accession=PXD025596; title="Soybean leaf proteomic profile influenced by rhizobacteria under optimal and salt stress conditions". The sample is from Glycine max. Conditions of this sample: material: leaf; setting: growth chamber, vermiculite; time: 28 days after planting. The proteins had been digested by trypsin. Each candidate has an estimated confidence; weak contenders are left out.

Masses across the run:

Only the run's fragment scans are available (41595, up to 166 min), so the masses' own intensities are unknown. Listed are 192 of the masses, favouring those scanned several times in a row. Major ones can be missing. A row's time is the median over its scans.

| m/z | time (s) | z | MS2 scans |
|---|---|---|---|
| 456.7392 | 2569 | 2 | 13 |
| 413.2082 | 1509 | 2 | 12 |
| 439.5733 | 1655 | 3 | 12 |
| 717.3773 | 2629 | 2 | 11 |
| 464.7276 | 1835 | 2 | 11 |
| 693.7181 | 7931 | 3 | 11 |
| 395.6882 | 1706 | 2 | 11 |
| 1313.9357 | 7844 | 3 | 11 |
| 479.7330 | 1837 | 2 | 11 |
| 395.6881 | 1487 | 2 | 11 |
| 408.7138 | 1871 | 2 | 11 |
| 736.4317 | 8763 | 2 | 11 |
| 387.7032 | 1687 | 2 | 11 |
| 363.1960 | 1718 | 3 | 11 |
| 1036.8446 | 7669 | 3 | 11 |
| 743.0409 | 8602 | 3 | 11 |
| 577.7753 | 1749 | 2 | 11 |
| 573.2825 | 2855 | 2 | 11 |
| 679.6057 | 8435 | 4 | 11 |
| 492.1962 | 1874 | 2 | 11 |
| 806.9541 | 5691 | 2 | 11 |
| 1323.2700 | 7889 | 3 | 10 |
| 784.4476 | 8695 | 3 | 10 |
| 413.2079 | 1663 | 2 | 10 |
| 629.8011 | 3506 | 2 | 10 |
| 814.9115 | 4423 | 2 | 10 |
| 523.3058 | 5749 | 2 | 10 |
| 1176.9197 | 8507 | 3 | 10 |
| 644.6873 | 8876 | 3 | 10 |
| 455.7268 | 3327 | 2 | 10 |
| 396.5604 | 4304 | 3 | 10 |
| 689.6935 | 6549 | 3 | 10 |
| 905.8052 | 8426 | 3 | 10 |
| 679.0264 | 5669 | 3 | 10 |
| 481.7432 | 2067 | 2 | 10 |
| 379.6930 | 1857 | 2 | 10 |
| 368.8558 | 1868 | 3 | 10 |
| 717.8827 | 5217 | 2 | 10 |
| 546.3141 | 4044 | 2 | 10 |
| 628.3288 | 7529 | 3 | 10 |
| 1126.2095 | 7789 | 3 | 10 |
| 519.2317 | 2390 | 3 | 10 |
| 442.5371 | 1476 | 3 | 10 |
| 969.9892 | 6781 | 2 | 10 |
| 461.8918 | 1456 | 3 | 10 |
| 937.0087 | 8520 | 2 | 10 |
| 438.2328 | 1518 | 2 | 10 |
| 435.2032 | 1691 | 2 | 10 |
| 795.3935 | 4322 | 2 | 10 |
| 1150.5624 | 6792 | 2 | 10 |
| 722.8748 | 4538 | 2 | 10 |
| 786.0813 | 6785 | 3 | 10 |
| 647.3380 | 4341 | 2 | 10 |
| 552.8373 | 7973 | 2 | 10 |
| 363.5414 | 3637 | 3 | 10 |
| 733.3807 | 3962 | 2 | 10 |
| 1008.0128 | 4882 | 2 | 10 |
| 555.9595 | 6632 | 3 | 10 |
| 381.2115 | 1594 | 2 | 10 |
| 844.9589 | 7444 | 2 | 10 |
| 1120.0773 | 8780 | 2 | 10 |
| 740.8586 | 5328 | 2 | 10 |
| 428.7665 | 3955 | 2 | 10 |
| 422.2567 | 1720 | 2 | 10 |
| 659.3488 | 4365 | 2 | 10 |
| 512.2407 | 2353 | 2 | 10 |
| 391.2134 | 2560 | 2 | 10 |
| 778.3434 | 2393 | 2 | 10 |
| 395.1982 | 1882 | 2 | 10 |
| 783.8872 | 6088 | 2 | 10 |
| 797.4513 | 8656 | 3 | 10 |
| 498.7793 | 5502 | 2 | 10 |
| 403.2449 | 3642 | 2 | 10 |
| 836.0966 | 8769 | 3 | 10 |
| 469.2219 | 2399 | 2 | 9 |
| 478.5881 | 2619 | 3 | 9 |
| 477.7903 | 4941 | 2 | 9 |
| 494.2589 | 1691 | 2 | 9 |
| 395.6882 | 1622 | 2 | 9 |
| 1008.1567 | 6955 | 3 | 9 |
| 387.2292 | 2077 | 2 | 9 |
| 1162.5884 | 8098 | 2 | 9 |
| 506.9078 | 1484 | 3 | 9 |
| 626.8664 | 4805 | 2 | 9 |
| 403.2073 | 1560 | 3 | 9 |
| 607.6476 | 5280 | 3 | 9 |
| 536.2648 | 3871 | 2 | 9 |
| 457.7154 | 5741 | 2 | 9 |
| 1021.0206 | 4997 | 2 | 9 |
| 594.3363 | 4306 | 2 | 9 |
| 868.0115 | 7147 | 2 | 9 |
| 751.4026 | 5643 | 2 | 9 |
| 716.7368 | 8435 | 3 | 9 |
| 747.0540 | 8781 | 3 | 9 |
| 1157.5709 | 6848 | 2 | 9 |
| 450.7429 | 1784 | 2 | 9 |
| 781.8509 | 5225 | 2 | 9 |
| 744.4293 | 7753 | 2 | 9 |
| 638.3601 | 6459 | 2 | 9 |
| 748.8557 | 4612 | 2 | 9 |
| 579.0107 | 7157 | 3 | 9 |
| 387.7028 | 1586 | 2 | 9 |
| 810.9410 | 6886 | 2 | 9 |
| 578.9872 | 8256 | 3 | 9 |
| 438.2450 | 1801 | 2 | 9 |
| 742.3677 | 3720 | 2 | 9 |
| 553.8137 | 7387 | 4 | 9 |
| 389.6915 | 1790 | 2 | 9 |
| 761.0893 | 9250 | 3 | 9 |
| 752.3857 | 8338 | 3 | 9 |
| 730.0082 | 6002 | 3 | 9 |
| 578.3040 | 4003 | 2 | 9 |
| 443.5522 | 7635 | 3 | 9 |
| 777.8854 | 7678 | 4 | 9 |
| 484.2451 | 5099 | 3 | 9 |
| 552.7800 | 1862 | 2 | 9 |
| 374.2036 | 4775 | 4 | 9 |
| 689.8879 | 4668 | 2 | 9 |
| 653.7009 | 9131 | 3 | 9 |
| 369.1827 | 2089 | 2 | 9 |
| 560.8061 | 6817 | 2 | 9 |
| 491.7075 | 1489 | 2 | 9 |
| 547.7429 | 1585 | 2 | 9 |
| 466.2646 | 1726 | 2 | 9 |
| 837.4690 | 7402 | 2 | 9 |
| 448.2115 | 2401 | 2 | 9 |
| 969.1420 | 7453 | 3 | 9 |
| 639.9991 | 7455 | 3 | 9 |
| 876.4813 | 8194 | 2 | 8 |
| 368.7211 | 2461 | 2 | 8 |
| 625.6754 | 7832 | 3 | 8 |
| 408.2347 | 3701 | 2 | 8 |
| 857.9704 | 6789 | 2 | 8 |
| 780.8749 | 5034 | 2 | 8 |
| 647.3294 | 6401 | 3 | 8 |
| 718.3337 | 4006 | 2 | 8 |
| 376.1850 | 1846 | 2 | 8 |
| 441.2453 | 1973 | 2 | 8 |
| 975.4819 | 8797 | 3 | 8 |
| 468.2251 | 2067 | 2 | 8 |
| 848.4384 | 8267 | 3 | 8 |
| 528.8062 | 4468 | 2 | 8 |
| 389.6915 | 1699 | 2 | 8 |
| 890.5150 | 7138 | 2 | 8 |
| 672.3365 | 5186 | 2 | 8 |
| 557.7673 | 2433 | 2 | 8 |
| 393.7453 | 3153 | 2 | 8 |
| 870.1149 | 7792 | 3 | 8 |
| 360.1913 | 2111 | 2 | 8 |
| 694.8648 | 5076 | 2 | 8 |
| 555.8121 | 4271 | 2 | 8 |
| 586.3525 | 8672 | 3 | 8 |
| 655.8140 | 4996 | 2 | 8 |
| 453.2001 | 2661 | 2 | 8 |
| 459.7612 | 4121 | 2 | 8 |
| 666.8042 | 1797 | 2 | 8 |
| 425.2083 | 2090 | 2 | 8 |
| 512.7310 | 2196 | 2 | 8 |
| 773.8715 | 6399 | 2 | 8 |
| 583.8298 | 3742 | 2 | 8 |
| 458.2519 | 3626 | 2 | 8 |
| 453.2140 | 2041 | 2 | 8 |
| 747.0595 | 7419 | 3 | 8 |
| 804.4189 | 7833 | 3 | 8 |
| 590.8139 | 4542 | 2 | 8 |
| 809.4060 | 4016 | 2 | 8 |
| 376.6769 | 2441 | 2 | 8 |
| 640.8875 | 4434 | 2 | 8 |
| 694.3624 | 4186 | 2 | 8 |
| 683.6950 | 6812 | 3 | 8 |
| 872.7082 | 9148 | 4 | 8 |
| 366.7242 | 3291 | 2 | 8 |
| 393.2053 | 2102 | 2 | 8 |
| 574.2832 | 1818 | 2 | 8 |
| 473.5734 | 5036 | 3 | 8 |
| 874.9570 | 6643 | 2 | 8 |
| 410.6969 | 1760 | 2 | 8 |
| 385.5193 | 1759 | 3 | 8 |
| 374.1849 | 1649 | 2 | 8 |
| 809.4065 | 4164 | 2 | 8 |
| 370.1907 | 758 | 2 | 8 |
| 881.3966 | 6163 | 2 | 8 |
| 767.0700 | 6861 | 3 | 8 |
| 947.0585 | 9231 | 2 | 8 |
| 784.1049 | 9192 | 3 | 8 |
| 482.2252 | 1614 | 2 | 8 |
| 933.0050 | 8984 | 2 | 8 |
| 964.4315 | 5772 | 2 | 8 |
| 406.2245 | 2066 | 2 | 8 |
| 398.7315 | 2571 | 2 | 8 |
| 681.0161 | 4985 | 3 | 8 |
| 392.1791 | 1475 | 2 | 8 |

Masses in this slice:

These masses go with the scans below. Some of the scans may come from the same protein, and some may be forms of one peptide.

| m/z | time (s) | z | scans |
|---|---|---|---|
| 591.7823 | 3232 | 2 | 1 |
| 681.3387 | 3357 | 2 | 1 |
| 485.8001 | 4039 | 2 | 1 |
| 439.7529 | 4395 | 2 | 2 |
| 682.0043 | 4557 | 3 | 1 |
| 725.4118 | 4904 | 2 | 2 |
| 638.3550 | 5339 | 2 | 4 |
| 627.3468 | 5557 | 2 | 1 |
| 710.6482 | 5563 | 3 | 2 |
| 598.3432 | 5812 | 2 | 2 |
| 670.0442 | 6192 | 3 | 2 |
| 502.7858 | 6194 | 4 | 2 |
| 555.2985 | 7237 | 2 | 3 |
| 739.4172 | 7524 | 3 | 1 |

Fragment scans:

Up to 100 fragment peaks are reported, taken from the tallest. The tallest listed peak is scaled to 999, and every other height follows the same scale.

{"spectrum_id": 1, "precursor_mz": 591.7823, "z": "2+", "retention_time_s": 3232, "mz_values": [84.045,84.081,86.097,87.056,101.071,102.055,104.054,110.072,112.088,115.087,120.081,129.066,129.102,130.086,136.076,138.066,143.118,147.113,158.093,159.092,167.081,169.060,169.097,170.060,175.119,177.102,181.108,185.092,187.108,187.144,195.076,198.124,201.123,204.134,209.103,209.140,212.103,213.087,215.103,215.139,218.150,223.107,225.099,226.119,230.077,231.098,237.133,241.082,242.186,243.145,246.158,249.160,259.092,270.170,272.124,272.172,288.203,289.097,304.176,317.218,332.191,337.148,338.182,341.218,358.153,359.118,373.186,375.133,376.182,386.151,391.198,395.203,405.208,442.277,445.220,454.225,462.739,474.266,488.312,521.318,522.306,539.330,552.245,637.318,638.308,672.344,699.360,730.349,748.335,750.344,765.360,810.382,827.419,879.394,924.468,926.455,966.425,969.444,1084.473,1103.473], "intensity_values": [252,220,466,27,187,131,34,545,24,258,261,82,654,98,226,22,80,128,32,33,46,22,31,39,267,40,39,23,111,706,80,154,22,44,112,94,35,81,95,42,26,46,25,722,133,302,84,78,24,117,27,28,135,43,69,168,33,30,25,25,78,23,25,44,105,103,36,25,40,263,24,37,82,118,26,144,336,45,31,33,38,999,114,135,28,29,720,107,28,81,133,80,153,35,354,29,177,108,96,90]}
Putative peptide: EEPQC(cam)PPGLR
Chance of being right: 99%
Source protein: 30S ribosomal protein S6 alpha, chloroplastic (LOC100500072, C6T002)
Ion assignments:
| m/z | ion |
|---|---|
| 84.05 | imm E-H2O |
| 86.10 | imm L/I |
| 101.07 | imm Q |
| 102.06 | a1 |
| 112.09 | imm R-NH3 |
| 158.09 | y1-NH3 |
| 175.12 | y1 |
| 231.10 | a2 |
| 241.08 | b2-H2O |
| 259.09 | b2 |
| 270.17 | y5²⁺ |
| 288.20 | y2 |
| 386.15 | PQC(cam) internal |
| 442.28 | y4 |
| 454.23 | y8-NH3²⁺ |
| 462.74 | y8²⁺ |
| 522.31 | y5-NH3 |
| 539.33 | y5 |
| 699.36 | y6 |
| 827.42 | y7 |
| 924.47 | y8 |

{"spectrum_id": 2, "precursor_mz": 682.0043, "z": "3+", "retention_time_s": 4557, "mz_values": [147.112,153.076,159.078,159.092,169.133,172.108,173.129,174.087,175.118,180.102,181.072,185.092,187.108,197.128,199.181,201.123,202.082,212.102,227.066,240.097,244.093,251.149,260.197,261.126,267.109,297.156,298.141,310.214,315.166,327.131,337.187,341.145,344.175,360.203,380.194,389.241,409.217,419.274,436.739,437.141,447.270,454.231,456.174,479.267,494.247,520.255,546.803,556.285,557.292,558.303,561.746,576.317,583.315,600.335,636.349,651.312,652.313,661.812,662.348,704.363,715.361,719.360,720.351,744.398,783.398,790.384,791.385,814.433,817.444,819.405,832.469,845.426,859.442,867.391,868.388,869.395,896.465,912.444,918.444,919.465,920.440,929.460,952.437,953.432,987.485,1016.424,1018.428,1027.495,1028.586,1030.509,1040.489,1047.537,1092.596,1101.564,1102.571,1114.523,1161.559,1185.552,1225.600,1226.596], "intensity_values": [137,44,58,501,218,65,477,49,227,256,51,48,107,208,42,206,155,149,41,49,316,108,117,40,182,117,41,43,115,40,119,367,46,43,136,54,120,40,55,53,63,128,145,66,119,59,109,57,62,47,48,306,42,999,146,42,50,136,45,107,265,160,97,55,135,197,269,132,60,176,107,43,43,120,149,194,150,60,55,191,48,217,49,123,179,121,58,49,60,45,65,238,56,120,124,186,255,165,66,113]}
Putative peptide: AGDPVLHEPAQDVDPNEIK
Chance of being right: 99%
Source protein: Peptide deformylase (LOC100784292, I1KVC5)
Ion assignments:
| m/z | ion |
|---|---|
| 147.11 | y1 |
| 244.09 | b3 |
| 260.20 | y2 |
| 297.16 | PAQ internal |
| 298.14 | EPA internal |
| 310.21 | PVL internal |
| 327.13 | DPN internal |
| 341.15 | b4 |
| 380.19 | LHE internal |
| 389.24 | y3 |
| 447.27 | PVLH internal |
| 454.23 | PNEI internal |
| 456.17 | DPNE internal |
| 494.25 | b10²⁺ |
| 520.26 | y9-H2O²⁺ |
| 576.32 | PVLHE internal |
| 583.32 | y5-NH3 |
| 600.34 | y5 |
| 715.36 | y6 |
| 814.43 | y7 |
| 819.41 | b8 |
| 912.44 | y8-NH3 |
| 929.46 | y8 |
| 987.49 | b10 |
| 1040.49 | y9-NH3 |
| 1225.60 | y11 |

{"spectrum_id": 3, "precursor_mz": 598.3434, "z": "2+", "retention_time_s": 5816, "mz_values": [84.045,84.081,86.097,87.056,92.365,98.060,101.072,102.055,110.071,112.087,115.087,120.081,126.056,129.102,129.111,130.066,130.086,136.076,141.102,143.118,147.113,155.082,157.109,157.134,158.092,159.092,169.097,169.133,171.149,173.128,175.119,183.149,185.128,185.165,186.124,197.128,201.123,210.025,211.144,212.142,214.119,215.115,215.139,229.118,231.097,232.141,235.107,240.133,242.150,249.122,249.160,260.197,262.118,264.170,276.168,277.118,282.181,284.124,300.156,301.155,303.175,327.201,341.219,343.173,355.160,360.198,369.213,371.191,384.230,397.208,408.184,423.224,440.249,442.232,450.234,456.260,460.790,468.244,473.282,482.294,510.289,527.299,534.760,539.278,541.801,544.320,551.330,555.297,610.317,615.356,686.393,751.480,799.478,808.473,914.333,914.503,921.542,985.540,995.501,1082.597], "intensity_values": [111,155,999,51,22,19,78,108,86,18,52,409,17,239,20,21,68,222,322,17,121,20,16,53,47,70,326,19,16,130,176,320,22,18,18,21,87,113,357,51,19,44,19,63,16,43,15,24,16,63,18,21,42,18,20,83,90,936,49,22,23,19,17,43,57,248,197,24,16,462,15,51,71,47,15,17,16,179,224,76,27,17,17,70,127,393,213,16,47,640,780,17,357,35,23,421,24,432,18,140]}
Putative peptide: LPADLAAAIGAGR
Chance of being right: 99%
Source protein: Protein RETICULATA-RELATED 4, chloroplastic (LOC100808020, I1L5L0)
Ion assignments:
| m/z | ion |
|---|---|
| 86.10 | imm L/I |
| 112.09 | imm R-NH3 |
| 141.10 | PA-CO internal |
| 157.11 | y1-H2O |
| 157.13 | LA-CO internal |
| 158.09 | y1-NH3 |
| 169.10 | PA internal |
| 175.12 | y1 |
| 183.15 | a2 |
| 185.13 | LA internal |
| 201.12 | DL-CO internal |
| 211.14 | b2 |
| 214.12 | AAA internal |
| 215.12 | y2-NH3 |
| 229.12 | DL internal |
| 232.14 | y2 |
| 242.15 | AIG internal |
| 264.17 | b3-H2O |
| 282.18 | b3 |
| 284.12 | PAD internal |
| 300.16 | ADL internal |
| 303.18 | y3 |
| 327.20 | LAAA internal |
| 343.17 | y4-NH3 |
| 360.20 | y4 |
| 369.21 | a4 |
| 371.19 | ADLA internal |
| 397.21 | b4 |
| 456.26 | y5-NH3 |
| 468.24 | PADLA internal |
| 473.28 | y5 |
| 482.29 | a5 |
| 510.29 | b5 |
| 539.28 | PADLAA internal |
| 541.80 | y12²⁺ |
| 544.32 | y6 |
| 615.36 | y7 |
| 686.39 | y8 |
| 799.48 | y9 |
| 914.50 | y10 |
| 985.54 | y11 |
| 1082.60 | y12 |

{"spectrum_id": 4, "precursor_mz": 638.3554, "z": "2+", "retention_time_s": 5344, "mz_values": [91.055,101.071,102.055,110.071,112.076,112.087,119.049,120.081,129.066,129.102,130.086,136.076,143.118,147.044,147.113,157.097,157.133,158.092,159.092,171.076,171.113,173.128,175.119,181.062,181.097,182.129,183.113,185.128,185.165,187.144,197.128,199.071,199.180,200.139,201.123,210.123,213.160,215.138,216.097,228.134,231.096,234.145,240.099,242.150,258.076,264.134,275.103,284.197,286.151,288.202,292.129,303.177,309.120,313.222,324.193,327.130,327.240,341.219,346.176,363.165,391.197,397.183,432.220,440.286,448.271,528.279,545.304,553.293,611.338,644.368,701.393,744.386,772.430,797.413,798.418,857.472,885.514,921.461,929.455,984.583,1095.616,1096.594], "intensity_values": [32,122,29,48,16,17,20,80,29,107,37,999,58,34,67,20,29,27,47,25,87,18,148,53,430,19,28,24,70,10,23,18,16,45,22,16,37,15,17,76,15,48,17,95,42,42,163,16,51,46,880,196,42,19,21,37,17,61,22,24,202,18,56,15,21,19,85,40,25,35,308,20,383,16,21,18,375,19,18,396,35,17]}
Putative peptide: YQVLAGVIEQR
Chance of being right: 99%
Source protein: Protein RETICULATA-RELATED 4, chloroplastic (LOC100808020, I1L5L0)
Ion assignments:
| m/z | ion |
|---|---|
| 101.07 | imm Q |
| 102.06 | imm E |
| 112.09 | imm R-NH3 |
| 129.07 | AG internal |
| 129.10 | GV-CO internal |
| 136.08 | imm Y |
| 157.10 | GV internal |
| 157.13 | LA-CO internal |
| 158.09 | y1-NH3 |
| 175.12 | y1 |
| 185.13 | LA internal |
| 185.17 | VL-CO internal |
| 200.14 | QV-CO internal |
| 213.16 | VL internal |
| 228.13 | QV internal |
| 242.15 | LAG internal |
| 264.13 | a2 |
| 275.10 | b2-NH3 |
| 284.20 | VLA internal |
| 286.15 | y2-NH3 |
| 292.13 | b2 |
| 303.18 | y2 |
| 341.22 | QVL internal |
| 391.20 | b3 |
| 432.22 | y3 |
| 528.28 | y4-NH3 |
| 545.30 | y4 |
| 644.37 | y5 |
| 701.39 | y6 |
| 772.43 | y7 |
| 885.51 | y8 |
| 984.58 | y9 |
| 1095.62 | y10-NH3 |

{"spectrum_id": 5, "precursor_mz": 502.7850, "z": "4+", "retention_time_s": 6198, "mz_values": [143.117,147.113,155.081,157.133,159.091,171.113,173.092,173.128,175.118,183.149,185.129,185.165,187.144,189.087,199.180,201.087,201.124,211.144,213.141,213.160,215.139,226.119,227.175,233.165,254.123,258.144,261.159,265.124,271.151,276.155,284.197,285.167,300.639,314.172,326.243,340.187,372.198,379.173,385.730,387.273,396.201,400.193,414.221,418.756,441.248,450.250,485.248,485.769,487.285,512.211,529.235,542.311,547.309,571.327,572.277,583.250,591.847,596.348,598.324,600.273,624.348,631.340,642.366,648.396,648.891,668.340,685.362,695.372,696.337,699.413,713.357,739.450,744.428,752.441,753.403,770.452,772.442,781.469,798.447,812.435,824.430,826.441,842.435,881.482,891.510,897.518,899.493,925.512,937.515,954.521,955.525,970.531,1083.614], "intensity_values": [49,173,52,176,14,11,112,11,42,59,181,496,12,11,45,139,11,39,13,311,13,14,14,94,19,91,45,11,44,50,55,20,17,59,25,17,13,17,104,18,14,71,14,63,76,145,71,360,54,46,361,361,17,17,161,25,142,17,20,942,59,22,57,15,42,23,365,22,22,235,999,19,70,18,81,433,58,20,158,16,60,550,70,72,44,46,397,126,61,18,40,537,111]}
Putative peptide: NREEALLVLAEAGRPLEK
Chance of being right: 99%
Source protein: Protein RETICULATA-RELATED 4, chloroplastic (LOC100808020, I1L5L0)
Ion assignments:
| m/z | ion |
|---|---|
| 147.11 | y1 |
| 157.13 | AL-CO internal |
| 173.09 | EA-CO internal |
| 183.15 | PL-CO internal |
| 185.13 | AL internal |
| 185.17 | LV-CO internal |
| 199.18 | LL-CO internal |
| 201.09 | EA internal |
| 211.14 | PL internal |
| 213.16 | LV internal |
| 227.18 | LL internal |
| 254.12 | b2-NH3 |
| 258.14 | y2-H2O |
| 265.12 | b4²⁺ |
| 271.15 | b2 |
| 276.16 | y2 |
| 284.20 | VLA internal |
| 285.17 | AGR internal |
| 300.64 | b5²⁺ |
| 314.17 | EAL internal |
| 326.24 | LLV internal |
| 340.19 | PLE internal |
| 372.20 | a3 |
| 385.73 | y7²⁺ |
| 400.19 | b3 |
| 441.25 | y8-H2O²⁺ |
| 450.25 | y8²⁺ |
| 485.77 | y9²⁺ |
| 512.21 | b4-NH3 |
| 529.24 | b4 |
| 542.31 | y10²⁺ |
| 572.28 | a5 |
| 583.25 | b5-NH3 |
| 591.85 | y11²⁺ |
| 600.27 | b5 |
| 685.36 | a6 |
| 696.34 | b6-NH3 |
| 699.41 | y6 |
| 713.36 | b6 |
| 752.44 | y7-H2O |
| 753.40 | b14-NH3²⁺ |
| 770.45 | y7 |
| 798.45 | a7 |
| 826.44 | b7 |
| 881.48 | y8-H2O |
| 897.52 | a8 |
| 899.49 | y8 |
| 925.51 | b8 |
| 970.53 | y9 |
| 1083.61 | y10 |

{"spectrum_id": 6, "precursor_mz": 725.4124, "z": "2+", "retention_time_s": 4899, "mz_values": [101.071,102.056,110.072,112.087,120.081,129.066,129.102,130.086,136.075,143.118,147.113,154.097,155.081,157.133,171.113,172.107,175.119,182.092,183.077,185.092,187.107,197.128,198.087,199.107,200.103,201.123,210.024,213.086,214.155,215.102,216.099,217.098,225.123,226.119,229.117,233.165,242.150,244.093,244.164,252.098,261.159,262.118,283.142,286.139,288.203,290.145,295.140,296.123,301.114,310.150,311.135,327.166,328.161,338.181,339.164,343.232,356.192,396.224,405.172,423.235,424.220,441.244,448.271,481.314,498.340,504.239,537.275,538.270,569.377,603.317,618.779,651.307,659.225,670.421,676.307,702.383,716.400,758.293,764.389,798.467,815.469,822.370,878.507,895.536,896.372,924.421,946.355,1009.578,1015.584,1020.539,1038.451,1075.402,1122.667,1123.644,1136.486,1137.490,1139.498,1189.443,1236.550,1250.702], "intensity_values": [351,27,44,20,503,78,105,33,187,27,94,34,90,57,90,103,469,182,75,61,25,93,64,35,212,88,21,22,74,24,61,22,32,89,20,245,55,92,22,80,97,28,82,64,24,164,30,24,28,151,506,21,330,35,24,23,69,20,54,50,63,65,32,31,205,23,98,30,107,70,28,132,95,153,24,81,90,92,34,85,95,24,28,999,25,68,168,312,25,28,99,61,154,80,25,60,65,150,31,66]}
Putative peptide: QAQLNPQTAPLLR
Chance of being right: 99%
Source protein: Cyanate hydratase (CYN, C6SXE1)
Ion assignments:
| m/z | ion |
|---|---|
| 101.07 | a1 |
| 112.09 | imm R-NH3 |
| 172.11 | a2 |
| 175.12 | y1 |
| 182.09 | b2-H2O |
| 183.08 | b2-NH3 |
| 200.10 | b2 |
| 214.16 | QL-CO internal |
| 226.12 | PQ internal |
| 242.15 | QL internal |
| 288.20 | y2 |
| 310.15 | b3-H2O |
| 311.14 | b3-NH3 |
| 327.17 | PQT internal |
| 328.16 | b3 |
| 356.19 | QLN internal |
| 423.24 | b4-H2O |
| 424.22 | b4-NH3 |
| 441.24 | b4 |
| 448.27 | y8²⁺ |
| 481.31 | y4-NH3 |
| 498.34 | y4 |
| 537.28 | b5-H2O |
| 569.38 | y5 |
| 670.42 | y6 |
| 716.40 | prec-H2O²⁺ |
| 878.51 | y8-NH3 |
| 895.54 | y8 |
| 1009.58 | y9 |
| 1122.67 | y10 |

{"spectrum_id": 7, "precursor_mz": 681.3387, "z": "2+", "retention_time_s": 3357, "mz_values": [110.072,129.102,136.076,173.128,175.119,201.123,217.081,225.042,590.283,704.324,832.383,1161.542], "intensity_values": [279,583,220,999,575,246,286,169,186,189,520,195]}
Putative peptide: SLSELQNTGQER
Chance of being right: 90%
Source protein: AB hydrolase-1 domain-containing protein (LOC100808779, I1LTV2)
Ion assignments:
| m/z | ion |
|---|---|
| 173.13 | a2 |
| 175.12 | y1 |
| 201.12 | b2 |
| 217.08 | SE internal |
| 590.28 | y5 |
| 704.32 | y6 |
| 832.38 | y7 |
| 1161.54 | y10 |

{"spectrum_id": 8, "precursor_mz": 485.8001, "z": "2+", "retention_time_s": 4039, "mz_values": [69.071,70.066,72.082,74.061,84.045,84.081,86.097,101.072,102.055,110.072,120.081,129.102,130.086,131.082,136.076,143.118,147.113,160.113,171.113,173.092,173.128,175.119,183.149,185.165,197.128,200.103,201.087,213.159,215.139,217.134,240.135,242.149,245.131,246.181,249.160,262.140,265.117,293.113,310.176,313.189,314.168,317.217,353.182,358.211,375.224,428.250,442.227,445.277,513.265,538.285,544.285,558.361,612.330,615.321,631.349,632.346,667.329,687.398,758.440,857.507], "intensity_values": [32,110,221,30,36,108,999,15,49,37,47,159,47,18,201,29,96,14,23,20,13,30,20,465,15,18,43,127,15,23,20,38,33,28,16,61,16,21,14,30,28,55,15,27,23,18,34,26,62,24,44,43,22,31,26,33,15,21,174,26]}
Putative peptide: IVAELQAVK
Chance of being right: 99%
Source protein: Cyanate hydratase (CYN, C6SXE1)
Ion assignments:
| m/z | ion |
|---|---|
| 72.08 | imm V |
| 84.05 | imm E-H2O |
| 84.08 | imm K-NH3 |
| 86.10 | imm L/I |
| 101.07 | imm Q |
| 102.06 | imm E |
| 129.10 | y1-H2O |
| 130.09 | y1-NH3 |
| 143.12 | VA-CO internal |
| 147.11 | y1 |
| 171.11 | VA internal |
| 173.09 | AE-CO internal |
| 185.17 | a2 |
| 200.10 | QA internal |
| 201.09 | AE internal |
| 213.16 | b2 |
| 242.15 | LQ internal |
| 246.18 | y2 |
| 313.19 | LQA internal |
| 314.17 | AEL internal |
| 317.22 | y3 |
| 428.25 | y4-NH3 |
| 442.23 | AELQ internal |
| 445.28 | y4 |
| 558.36 | y5 |
| 687.40 | y6 |
| 758.44 | y7 |
| 857.51 | y8 |

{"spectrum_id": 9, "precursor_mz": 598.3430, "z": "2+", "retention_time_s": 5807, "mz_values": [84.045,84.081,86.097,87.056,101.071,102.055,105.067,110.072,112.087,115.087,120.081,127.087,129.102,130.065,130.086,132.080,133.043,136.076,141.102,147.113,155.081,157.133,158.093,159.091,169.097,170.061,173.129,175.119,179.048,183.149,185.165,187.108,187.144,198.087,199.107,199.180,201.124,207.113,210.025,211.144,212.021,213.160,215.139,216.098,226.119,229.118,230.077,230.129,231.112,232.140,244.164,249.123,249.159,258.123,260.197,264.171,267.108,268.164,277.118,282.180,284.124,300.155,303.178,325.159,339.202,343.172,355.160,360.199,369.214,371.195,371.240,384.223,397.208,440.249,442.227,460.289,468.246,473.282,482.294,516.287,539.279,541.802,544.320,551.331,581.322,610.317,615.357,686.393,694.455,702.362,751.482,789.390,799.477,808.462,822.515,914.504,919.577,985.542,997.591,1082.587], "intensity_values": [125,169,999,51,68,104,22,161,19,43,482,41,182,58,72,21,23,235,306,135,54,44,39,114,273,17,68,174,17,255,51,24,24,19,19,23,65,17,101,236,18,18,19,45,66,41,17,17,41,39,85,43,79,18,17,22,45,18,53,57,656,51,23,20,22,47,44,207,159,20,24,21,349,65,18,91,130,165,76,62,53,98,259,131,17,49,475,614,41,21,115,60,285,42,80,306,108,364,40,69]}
Same precursor as scan 3 and at about the same time. The peaks in common include scan 3's y6, y7, y8, y9, y10, y11, y12 and y12²⁺.
Putative peptide: LPADLAAAIGAGR
Chance of being right: 99%
Source protein: Protein RETICULATA-RELATED 4, chloroplastic (LOC100808020, I1L5L0)
Ion assignments:
| m/z | ion |
|---|---|
| 86.10 | imm L/I |
| 112.09 | imm R-NH3 |
| 141.10 | PA-CO internal |
| 158.09 | y1-NH3 |
| 169.10 | PA internal |
| 175.12 | y1 |
| 183.15 | a2 |
| 201.12 | DL-CO internal |
| 211.14 | b2 |
| 229.12 | DL internal |
| 232.14 | y2 |
| 264.17 | b3-H2O |
| 282.18 | b3 |
| 284.12 | PAD internal |
| 300.16 | ADL internal |
| 303.18 | y3 |
| 343.17 | y4-NH3 |
| 360.20 | y4 |
| 369.21 | a4 |
| 371.20 | ADLA internal |
| 397.21 | b4 |
| 468.25 | PADLA internal |
| 473.28 | y5 |
| 539.28 | PADLAA internal |
| 541.80 | y12²⁺ |
| 544.32 | y6 |
| 615.36 | y7 |
| 686.39 | y8 |
| 799.48 | y9 |
| 914.50 | y10 |
| 985.54 | y11 |
| 1082.59 | y12 |

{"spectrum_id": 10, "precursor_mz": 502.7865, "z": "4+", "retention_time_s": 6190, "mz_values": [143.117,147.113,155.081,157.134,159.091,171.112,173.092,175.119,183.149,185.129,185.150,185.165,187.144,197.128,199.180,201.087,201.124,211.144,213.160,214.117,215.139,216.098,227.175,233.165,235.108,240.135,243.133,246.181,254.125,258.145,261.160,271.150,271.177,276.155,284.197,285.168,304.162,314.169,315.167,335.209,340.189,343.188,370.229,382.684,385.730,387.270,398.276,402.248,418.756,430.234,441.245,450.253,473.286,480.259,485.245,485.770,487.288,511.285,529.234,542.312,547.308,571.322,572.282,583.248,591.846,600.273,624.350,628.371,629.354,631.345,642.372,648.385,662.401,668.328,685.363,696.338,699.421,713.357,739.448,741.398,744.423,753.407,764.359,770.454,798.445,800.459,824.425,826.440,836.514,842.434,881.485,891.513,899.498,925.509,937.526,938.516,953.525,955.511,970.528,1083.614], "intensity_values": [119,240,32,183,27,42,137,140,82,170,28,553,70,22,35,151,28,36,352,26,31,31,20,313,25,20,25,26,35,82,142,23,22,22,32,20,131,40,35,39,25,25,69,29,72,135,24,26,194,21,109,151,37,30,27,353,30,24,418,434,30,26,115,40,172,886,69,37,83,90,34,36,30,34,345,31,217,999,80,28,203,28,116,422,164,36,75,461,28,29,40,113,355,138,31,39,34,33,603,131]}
Same precursor as scan 5 and at about the same time. Recurring here: scan 5's y7²⁺, y8, y8²⁺, y9, y9²⁺, y10, y10²⁺ and y11²⁺.
Putative peptide: NREEALLVLAEAGRPLEK
Chance of being right: 99%
Source protein: Protein RETICULATA-RELATED 4, chloroplastic (LOC100808020, I1L5L0)
Ion assignments:
| m/z | ion |
|---|---|
| 147.11 | y1 |
| 157.13 | AL-CO internal |
| 173.09 | EA-CO internal |
| 183.15 | PL-CO internal |
| 185.13 | AL internal |
| 185.17 | LV-CO internal |
| 199.18 | LL-CO internal |
| 201.09 | EA internal |
| 211.14 | PL internal |
| 213.16 | LV internal |
| 215.14 | LE-CO internal |
| 227.18 | LL internal |
| 243.13 | LE internal |
| 254.13 | b2-NH3 |
| 258.15 | y2-H2O |
| 271.15 | b2 |
| 276.16 | y2 |
| 284.20 | VLA internal |
| 285.17 | AGR internal |
| 314.17 | EAL internal |
| 340.19 | PLE internal |
| 385.73 | y7²⁺ |
| 441.25 | y8-H2O²⁺ |
| 450.25 | y8²⁺ |
| 485.77 | y9²⁺ |
| 511.29 | b9-NH3²⁺ |
| 529.23 | b4 |
| 542.31 | y10²⁺ |
| 572.28 | a5 |
| 583.25 | b5-NH3 |
| 591.85 | y11²⁺ |
| 600.27 | b5 |
| 648.39 | y12²⁺ |
| 685.36 | a6 |
| 696.34 | b6-NH3 |
| 699.42 | y6 |
| 713.36 | b6 |
| 753.41 | b14-NH3²⁺ |
| 770.45 | y7 |
| 798.45 | a7 |
| 826.44 | b7 |
| 881.49 | y8-H2O |
| 899.50 | y8 |
| 925.51 | b8 |
| 970.53 | y9 |
| 1083.61 | y10 |

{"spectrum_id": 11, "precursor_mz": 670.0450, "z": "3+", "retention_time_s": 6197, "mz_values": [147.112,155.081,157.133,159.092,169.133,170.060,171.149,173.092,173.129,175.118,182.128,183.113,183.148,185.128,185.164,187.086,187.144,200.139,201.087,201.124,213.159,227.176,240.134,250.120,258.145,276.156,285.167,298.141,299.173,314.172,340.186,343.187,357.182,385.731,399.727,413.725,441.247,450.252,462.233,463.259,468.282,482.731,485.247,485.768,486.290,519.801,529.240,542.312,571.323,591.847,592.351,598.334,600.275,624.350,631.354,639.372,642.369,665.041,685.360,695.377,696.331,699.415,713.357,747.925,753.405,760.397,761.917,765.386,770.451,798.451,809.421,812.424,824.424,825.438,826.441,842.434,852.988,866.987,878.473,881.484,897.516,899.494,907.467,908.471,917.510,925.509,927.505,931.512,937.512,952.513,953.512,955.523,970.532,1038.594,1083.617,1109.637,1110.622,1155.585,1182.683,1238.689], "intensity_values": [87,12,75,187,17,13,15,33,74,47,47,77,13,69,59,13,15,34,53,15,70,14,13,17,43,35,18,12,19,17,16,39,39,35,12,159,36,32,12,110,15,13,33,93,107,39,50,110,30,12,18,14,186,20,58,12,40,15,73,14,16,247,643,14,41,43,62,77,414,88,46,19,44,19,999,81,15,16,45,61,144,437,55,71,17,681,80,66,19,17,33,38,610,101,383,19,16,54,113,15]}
The same neutral mass as scan 5, at another charge and at about the same time. The peaks in common include that scan's y7²⁺, y8, y8²⁺, y9, y9²⁺, y10, y10²⁺ and y11²⁺.
Putative peptide: NREEALLVLAEAGRPLEK
Chance of being right: 99%
Source protein: Protein RETICULATA-RELATED 4, chloroplastic (LOC100808020, I1L5L0)
Ion assignments:
| m/z | ion |
|---|---|
| 147.11 | y1 |
| 157.13 | AL-CO internal |
| 173.09 | EA-CO internal |
| 185.13 | AL internal |
| 185.16 | LV-CO internal |
| 201.09 | EA internal |
| 213.16 | LV internal |
| 227.18 | LL internal |
| 258.15 | y2-H2O |
| 276.16 | y2 |
| 285.17 | AGR internal |
| 314.17 | EAL internal |
| 340.19 | PLE internal |
| 357.18 | b6²⁺ |
| 385.73 | y7²⁺ |
| 413.73 | b7²⁺ |
| 441.25 | y8-H2O²⁺ |
| 450.25 | y8²⁺ |
| 463.26 | b8²⁺ |
| 468.28 | y4-H2O |
| 485.77 | y9²⁺ |
| 486.29 | y4 |
| 519.80 | b9²⁺ |
| 529.24 | b4 |
| 542.31 | y10²⁺ |
| 591.85 | y11²⁺ |
| 600.28 | b5 |
| 685.36 | a6 |
| 696.33 | b6-NH3 |
| 699.42 | y6 |
| 713.36 | b6 |
| 753.41 | b14-NH3²⁺ |
| 761.92 | b14²⁺ |
| 770.45 | y7 |
| 798.45 | a7 |
| 809.42 | b7-NH3 |
| 826.44 | b7 |
| 866.99 | b16²⁺ |
| 881.48 | y8-H2O |
| 897.52 | a8 |
| 899.49 | y8 |
| 925.51 | b8 |
| 931.51 | b17²⁺ |
| 952.51 | y9-H2O |
| 953.51 | y9-NH3 |
| 970.53 | y9 |
| 1038.59 | b9 |
| 1083.62 | y10 |
| 1109.64 | b10 |
| 1182.68 | y11 |

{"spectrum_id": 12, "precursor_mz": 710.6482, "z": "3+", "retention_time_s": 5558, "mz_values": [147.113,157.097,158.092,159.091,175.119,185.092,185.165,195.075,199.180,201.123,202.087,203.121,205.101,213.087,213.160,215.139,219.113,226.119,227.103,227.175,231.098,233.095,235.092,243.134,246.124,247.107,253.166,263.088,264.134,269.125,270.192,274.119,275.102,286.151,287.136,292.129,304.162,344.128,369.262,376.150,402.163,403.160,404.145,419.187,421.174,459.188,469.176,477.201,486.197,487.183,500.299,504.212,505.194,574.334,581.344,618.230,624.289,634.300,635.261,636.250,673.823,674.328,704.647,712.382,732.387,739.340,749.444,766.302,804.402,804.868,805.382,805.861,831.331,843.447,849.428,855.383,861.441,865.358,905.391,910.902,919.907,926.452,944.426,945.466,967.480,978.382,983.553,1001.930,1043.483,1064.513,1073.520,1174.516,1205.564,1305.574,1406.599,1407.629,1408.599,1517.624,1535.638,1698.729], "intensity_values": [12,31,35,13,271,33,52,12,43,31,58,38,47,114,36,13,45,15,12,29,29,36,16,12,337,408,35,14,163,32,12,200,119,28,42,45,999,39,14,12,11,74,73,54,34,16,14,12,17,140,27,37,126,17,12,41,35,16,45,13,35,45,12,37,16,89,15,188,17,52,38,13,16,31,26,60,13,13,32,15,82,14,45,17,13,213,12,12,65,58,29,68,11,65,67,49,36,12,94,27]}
Putative peptide: QYETMMVLRPDMSEDER
Chance of being right: 99%
Source protein: 30S ribosomal protein S6 alpha, chloroplastic (LOC100500072, C6T002)
Ion assignments:
| m/z | ion |
|---|---|
| 158.09 | y1-NH3 |
| 175.12 | y1 |
| 185.09 | PD-CO internal |
| 185.17 | VL-CO internal |
| 205.10 | TM-CO internal |
| 213.09 | PD internal |
| 213.16 | VL internal |
| 231.10 | ET internal |
| 233.10 | TM internal |
| 235.09 | MM-CO internal |
| 263.09 | MM internal |
| 264.13 | a2 |
| 270.19 | LR internal |
| 274.12 | b2-H2O |
| 275.10 | b2-NH3 |
| 286.15 | y2-H2O |
| 287.14 | y2-NH3 |
| 292.13 | b2 |
| 304.16 | y2 |
| 344.13 | PDM internal |
| 369.26 | VLR internal |
| 402.16 | y3-NH3 |
| 403.16 | b3-H2O |
| 404.15 | b3-NH3 |
| 419.19 | y3 |
| 421.17 | b3 |
| 500.30 | MVLR internal |
| 504.21 | b4-H2O |
| 505.19 | b4-NH3 |
| 618.23 | y5-NH3 |
| 624.29 | y10²⁺ |
| 635.26 | y5 |
| 673.82 | y11²⁺ |
| 674.33 | y11²⁺ 13C |
| 704.65 | prec-H2O³⁺ |
| 739.34 | y12²⁺ |
| 766.30 | y6 |
| 804.87 | y13²⁺ |
| 855.38 | y14²⁺ |
| 865.36 | b7-H2O |
| 910.90 | y15-H2O²⁺ |
| 919.91 | y15²⁺ |
| 978.38 | y8 |

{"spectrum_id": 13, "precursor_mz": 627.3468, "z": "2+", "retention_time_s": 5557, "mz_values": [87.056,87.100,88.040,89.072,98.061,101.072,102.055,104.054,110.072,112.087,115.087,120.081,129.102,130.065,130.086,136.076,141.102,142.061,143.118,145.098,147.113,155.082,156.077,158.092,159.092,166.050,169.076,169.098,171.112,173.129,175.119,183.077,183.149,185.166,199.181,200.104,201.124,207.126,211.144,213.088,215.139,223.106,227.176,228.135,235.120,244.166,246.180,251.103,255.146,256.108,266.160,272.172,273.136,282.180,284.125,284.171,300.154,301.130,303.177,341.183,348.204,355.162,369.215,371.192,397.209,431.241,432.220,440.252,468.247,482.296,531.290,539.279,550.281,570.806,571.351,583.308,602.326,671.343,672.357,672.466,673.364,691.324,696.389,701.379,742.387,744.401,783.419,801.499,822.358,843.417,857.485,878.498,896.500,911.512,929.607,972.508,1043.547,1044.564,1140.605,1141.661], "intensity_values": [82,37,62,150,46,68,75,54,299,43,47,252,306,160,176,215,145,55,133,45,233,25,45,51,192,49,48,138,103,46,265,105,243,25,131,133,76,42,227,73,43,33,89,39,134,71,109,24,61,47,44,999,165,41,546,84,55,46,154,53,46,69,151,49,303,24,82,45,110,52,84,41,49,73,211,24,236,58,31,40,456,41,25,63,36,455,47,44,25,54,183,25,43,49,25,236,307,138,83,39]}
Putative peptide: LPADLAAAVEAGR
Chance of being right: 99%
Source protein: a variant or close relative of Protein RETICULATA-RELATED 4, chloroplastic (LOC100808020, I1L5L0)
Ion assignments:
| m/z | ion |
|---|---|
| 88.04 | imm D |
| 102.06 | imm E |
| 112.09 | imm R-NH3 |
| 158.09 | y1-NH3 |
| 175.12 | y1 |
| 183.15 | a2 |
| 211.14 | b2 |
| 282.18 | b3 |
| 284.13 | PAD internal |
| 300.15 | ADL internal |
| 303.18 | y3 |
| 369.22 | a4 |
| 371.19 | ADLA internal |
| 397.21 | b4 |
| 432.22 | y4 |
| 468.25 | PADLA internal |
| 531.29 | y5 |
| 539.28 | PADLAA internal |
| 570.81 | y12²⁺ |
| 602.33 | y6 |
| 673.36 | y7 |
| 744.40 | y8 |
| 857.49 | y9 |
| 972.51 | y10 |
| 1043.55 | y11 |
| 1140.61 | y12 |
Another precursor seems to contribute: IPDKEILSIVK, 2+, precursor 627.89. Ions: y1 147.11, y2 246.18, b5 583.31, y6 672.47, b6 696.39, y8 929.61

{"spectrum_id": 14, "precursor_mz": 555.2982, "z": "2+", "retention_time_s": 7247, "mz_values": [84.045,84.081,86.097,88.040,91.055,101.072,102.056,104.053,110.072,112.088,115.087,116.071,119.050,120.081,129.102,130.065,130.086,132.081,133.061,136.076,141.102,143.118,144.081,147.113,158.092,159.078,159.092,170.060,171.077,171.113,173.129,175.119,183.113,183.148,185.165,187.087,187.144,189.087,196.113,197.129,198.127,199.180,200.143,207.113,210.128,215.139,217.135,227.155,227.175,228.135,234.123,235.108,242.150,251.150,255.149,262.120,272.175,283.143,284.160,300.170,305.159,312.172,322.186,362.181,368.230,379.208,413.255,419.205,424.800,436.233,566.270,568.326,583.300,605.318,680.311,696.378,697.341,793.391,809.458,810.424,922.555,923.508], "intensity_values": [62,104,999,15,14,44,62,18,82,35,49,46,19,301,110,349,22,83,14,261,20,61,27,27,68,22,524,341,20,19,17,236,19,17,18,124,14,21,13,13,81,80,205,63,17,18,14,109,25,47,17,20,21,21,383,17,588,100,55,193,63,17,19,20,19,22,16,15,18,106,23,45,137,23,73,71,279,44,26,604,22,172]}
Putative peptide: WLLNFGGFR
Chance of being right: 99%
Source protein: Protein RETICULATA-RELATED 4, chloroplastic (LOC100808020, I1L5L0)
Ion assignments:
| m/z | ion |
|---|---|
| 86.10 | imm L/I |
| 112.09 | imm R-NH3 |
| 120.08 | imm F |
| 158.09 | y1-NH3 |
| 159.09 | imm W |
| 175.12 | y1 |
| 199.18 | LL-CO internal |
| 227.18 | LL internal |
| 228.14 | LN internal |
| 234.12 | NF-CO internal |
| 262.12 | NF internal |
| 272.18 | a2 |
| 300.17 | b2 |
| 305.16 | y2-NH3 |
| 322.19 | y2 |
| 362.18 | y3-NH3 |
| 379.21 | y3 |
| 413.26 | b3 |
| 419.21 | y4-NH3 |
| 436.23 | y4 |
| 566.27 | y5-NH3 |
| 583.30 | y5 |
| 680.31 | y6-NH3 |
| 697.34 | y6 |
| 793.39 | y7-NH3 |
| 810.42 | y7 |
| 923.51 | y8 |

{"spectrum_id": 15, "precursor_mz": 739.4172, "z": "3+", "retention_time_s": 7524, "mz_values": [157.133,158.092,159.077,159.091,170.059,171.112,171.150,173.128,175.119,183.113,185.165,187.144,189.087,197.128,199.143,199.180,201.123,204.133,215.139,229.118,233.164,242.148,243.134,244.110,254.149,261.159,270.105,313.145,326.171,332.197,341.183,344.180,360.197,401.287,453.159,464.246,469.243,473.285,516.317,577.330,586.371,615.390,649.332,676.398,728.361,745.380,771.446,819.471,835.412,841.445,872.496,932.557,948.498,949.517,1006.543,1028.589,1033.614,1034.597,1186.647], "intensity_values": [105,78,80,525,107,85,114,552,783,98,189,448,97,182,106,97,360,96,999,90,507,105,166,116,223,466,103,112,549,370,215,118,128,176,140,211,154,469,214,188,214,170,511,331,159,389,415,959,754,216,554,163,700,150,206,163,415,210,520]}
Putative peptide: LFAVGTGASLIGTGVTNALINAR
Chance of being right: 90%
Source protein: Protein RETICULATA-RELATED 4, chloroplastic (LOC100808020, I1L5L0)
Ion assignments:
| m/z | ion |
|---|---|
| 158.09 | y1-NH3 |
| 175.12 | y1 |
| 233.16 | a2 |
| 261.16 | b2 |
| 332.20 | b3 |
| 360.20 | y3 |
| 473.29 | y4 |
| 586.37 | y5 |
| 771.45 | y7 |
| 872.50 | y8 |
| 1028.59 | y10 |
| 1186.65 | y12 |

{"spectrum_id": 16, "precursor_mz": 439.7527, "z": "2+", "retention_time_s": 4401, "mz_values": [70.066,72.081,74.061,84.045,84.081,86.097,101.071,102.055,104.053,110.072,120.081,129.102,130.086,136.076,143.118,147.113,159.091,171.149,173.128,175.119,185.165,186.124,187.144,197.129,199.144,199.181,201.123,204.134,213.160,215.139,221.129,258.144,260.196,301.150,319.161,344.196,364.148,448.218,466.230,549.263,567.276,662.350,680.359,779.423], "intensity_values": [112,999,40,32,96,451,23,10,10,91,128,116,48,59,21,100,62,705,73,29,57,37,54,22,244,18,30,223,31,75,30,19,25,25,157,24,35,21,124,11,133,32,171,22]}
Putative peptide: VVLTFDGK
Chance of being right: 99%
Source protein: Cyanate hydratase (CYN, C6SXE1)
Ion assignments:
| m/z | ion |
|---|---|
| 72.08 | imm V |
| 74.06 | imm T |
| 84.08 | imm K-NH3 |
| 86.10 | imm L/I |
| 120.08 | imm F |
| 129.10 | y1-H2O |
| 130.09 | y1-NH3 |
| 147.11 | y1 |
| 171.15 | a2 |
| 185.17 | VL-CO internal |
| 186.12 | y2-H2O |
| 187.14 | LT-CO internal |
| 197.13 | LT-H2O internal |
| 199.14 | b2 |
| 204.13 | y2 |
| 213.16 | VL internal |
| 215.14 | LT internal |
| 301.15 | y3-H2O |
| 319.16 | y3 |
| 364.15 | TFD internal |
| 448.22 | y4-H2O |
| 466.23 | y4 |
| 549.26 | y5-H2O |
| 567.28 | y5 |
| 662.35 | y6-H2O |
| 680.36 | y6 |
| 779.42 | y7 |

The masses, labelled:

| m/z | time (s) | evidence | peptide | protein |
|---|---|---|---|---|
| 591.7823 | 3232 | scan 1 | EEPQC(cam)PPGLR | 30S ribosomal protein S6 alpha, chloroplastic (C6T002) |
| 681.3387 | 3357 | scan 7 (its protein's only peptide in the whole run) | SLSELQNTGQER | AB hydrolase-1 domain-containing protein (I1LTV2) (rests on one peptide) |
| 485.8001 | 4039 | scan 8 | IVAELQAVK | CYN |
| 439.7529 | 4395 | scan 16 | VVLTFDGK | CYN |
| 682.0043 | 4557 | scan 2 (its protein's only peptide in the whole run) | AGDPVLHEPAQDVDPNEIK | Peptide deformylase (I1KVC5) (rests on one peptide) |
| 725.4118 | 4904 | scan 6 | QAQLNPQTAPLLR | CYN |
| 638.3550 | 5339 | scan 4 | YQVLAGVIEQR | Protein RETICULATA-RELATED 4, chloroplastic (I1L5L0) |
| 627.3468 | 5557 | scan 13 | LPADLAAAVEAGR | a variant or close relative of Protein RETICULATA-RELATED 4, chloroplastic (I1L5L0) |
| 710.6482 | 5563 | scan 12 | QYETMMVLRPDMSEDER | 30S ribosomal protein S6 alpha, chloroplastic (C6T002) |
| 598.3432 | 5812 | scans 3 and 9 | LPADLAAAIGAGR | Protein RETICULATA-RELATED 4, chloroplastic (I1L5L0) |
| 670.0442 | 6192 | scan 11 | NREEALLVLAEAGRPLEK | Protein RETICULATA-RELATED 4, chloroplastic (I1L5L0) |
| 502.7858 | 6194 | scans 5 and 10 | NREEALLVLAEAGRPLEK | Protein RETICULATA-RELATED 4, chloroplastic (I1L5L0) |
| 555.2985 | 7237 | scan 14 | WLLNFGGFR | Protein RETICULATA-RELATED 4, chloroplastic (I1L5L0) |
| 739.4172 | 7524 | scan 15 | LFAVGTGASLIGTGVTNALINAR | Protein RETICULATA-RELATED 4, chloroplastic (I1L5L0) |

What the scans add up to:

- Scans 1 and 12: 2 peptides of 30S ribosomal protein S6 alpha, chloroplastic (LOC100500072, C6T002). These scans cover residues 100-126 of its 214 residues.
- Scans 3, 4, 5, 9, 10, 11, 13, 14 and 15: 6 peptides of Protein RETICULATA-RELATED 4, chloroplastic (LOC100808020, I1L5L0) or of its close relatives.
- Scans 6, 8 and 16: 3 peptides of Cyanate hydratase (CYN, C6SXE1). These scans cover residues 8-16, 44-56 and 136-143 of its 165 residues.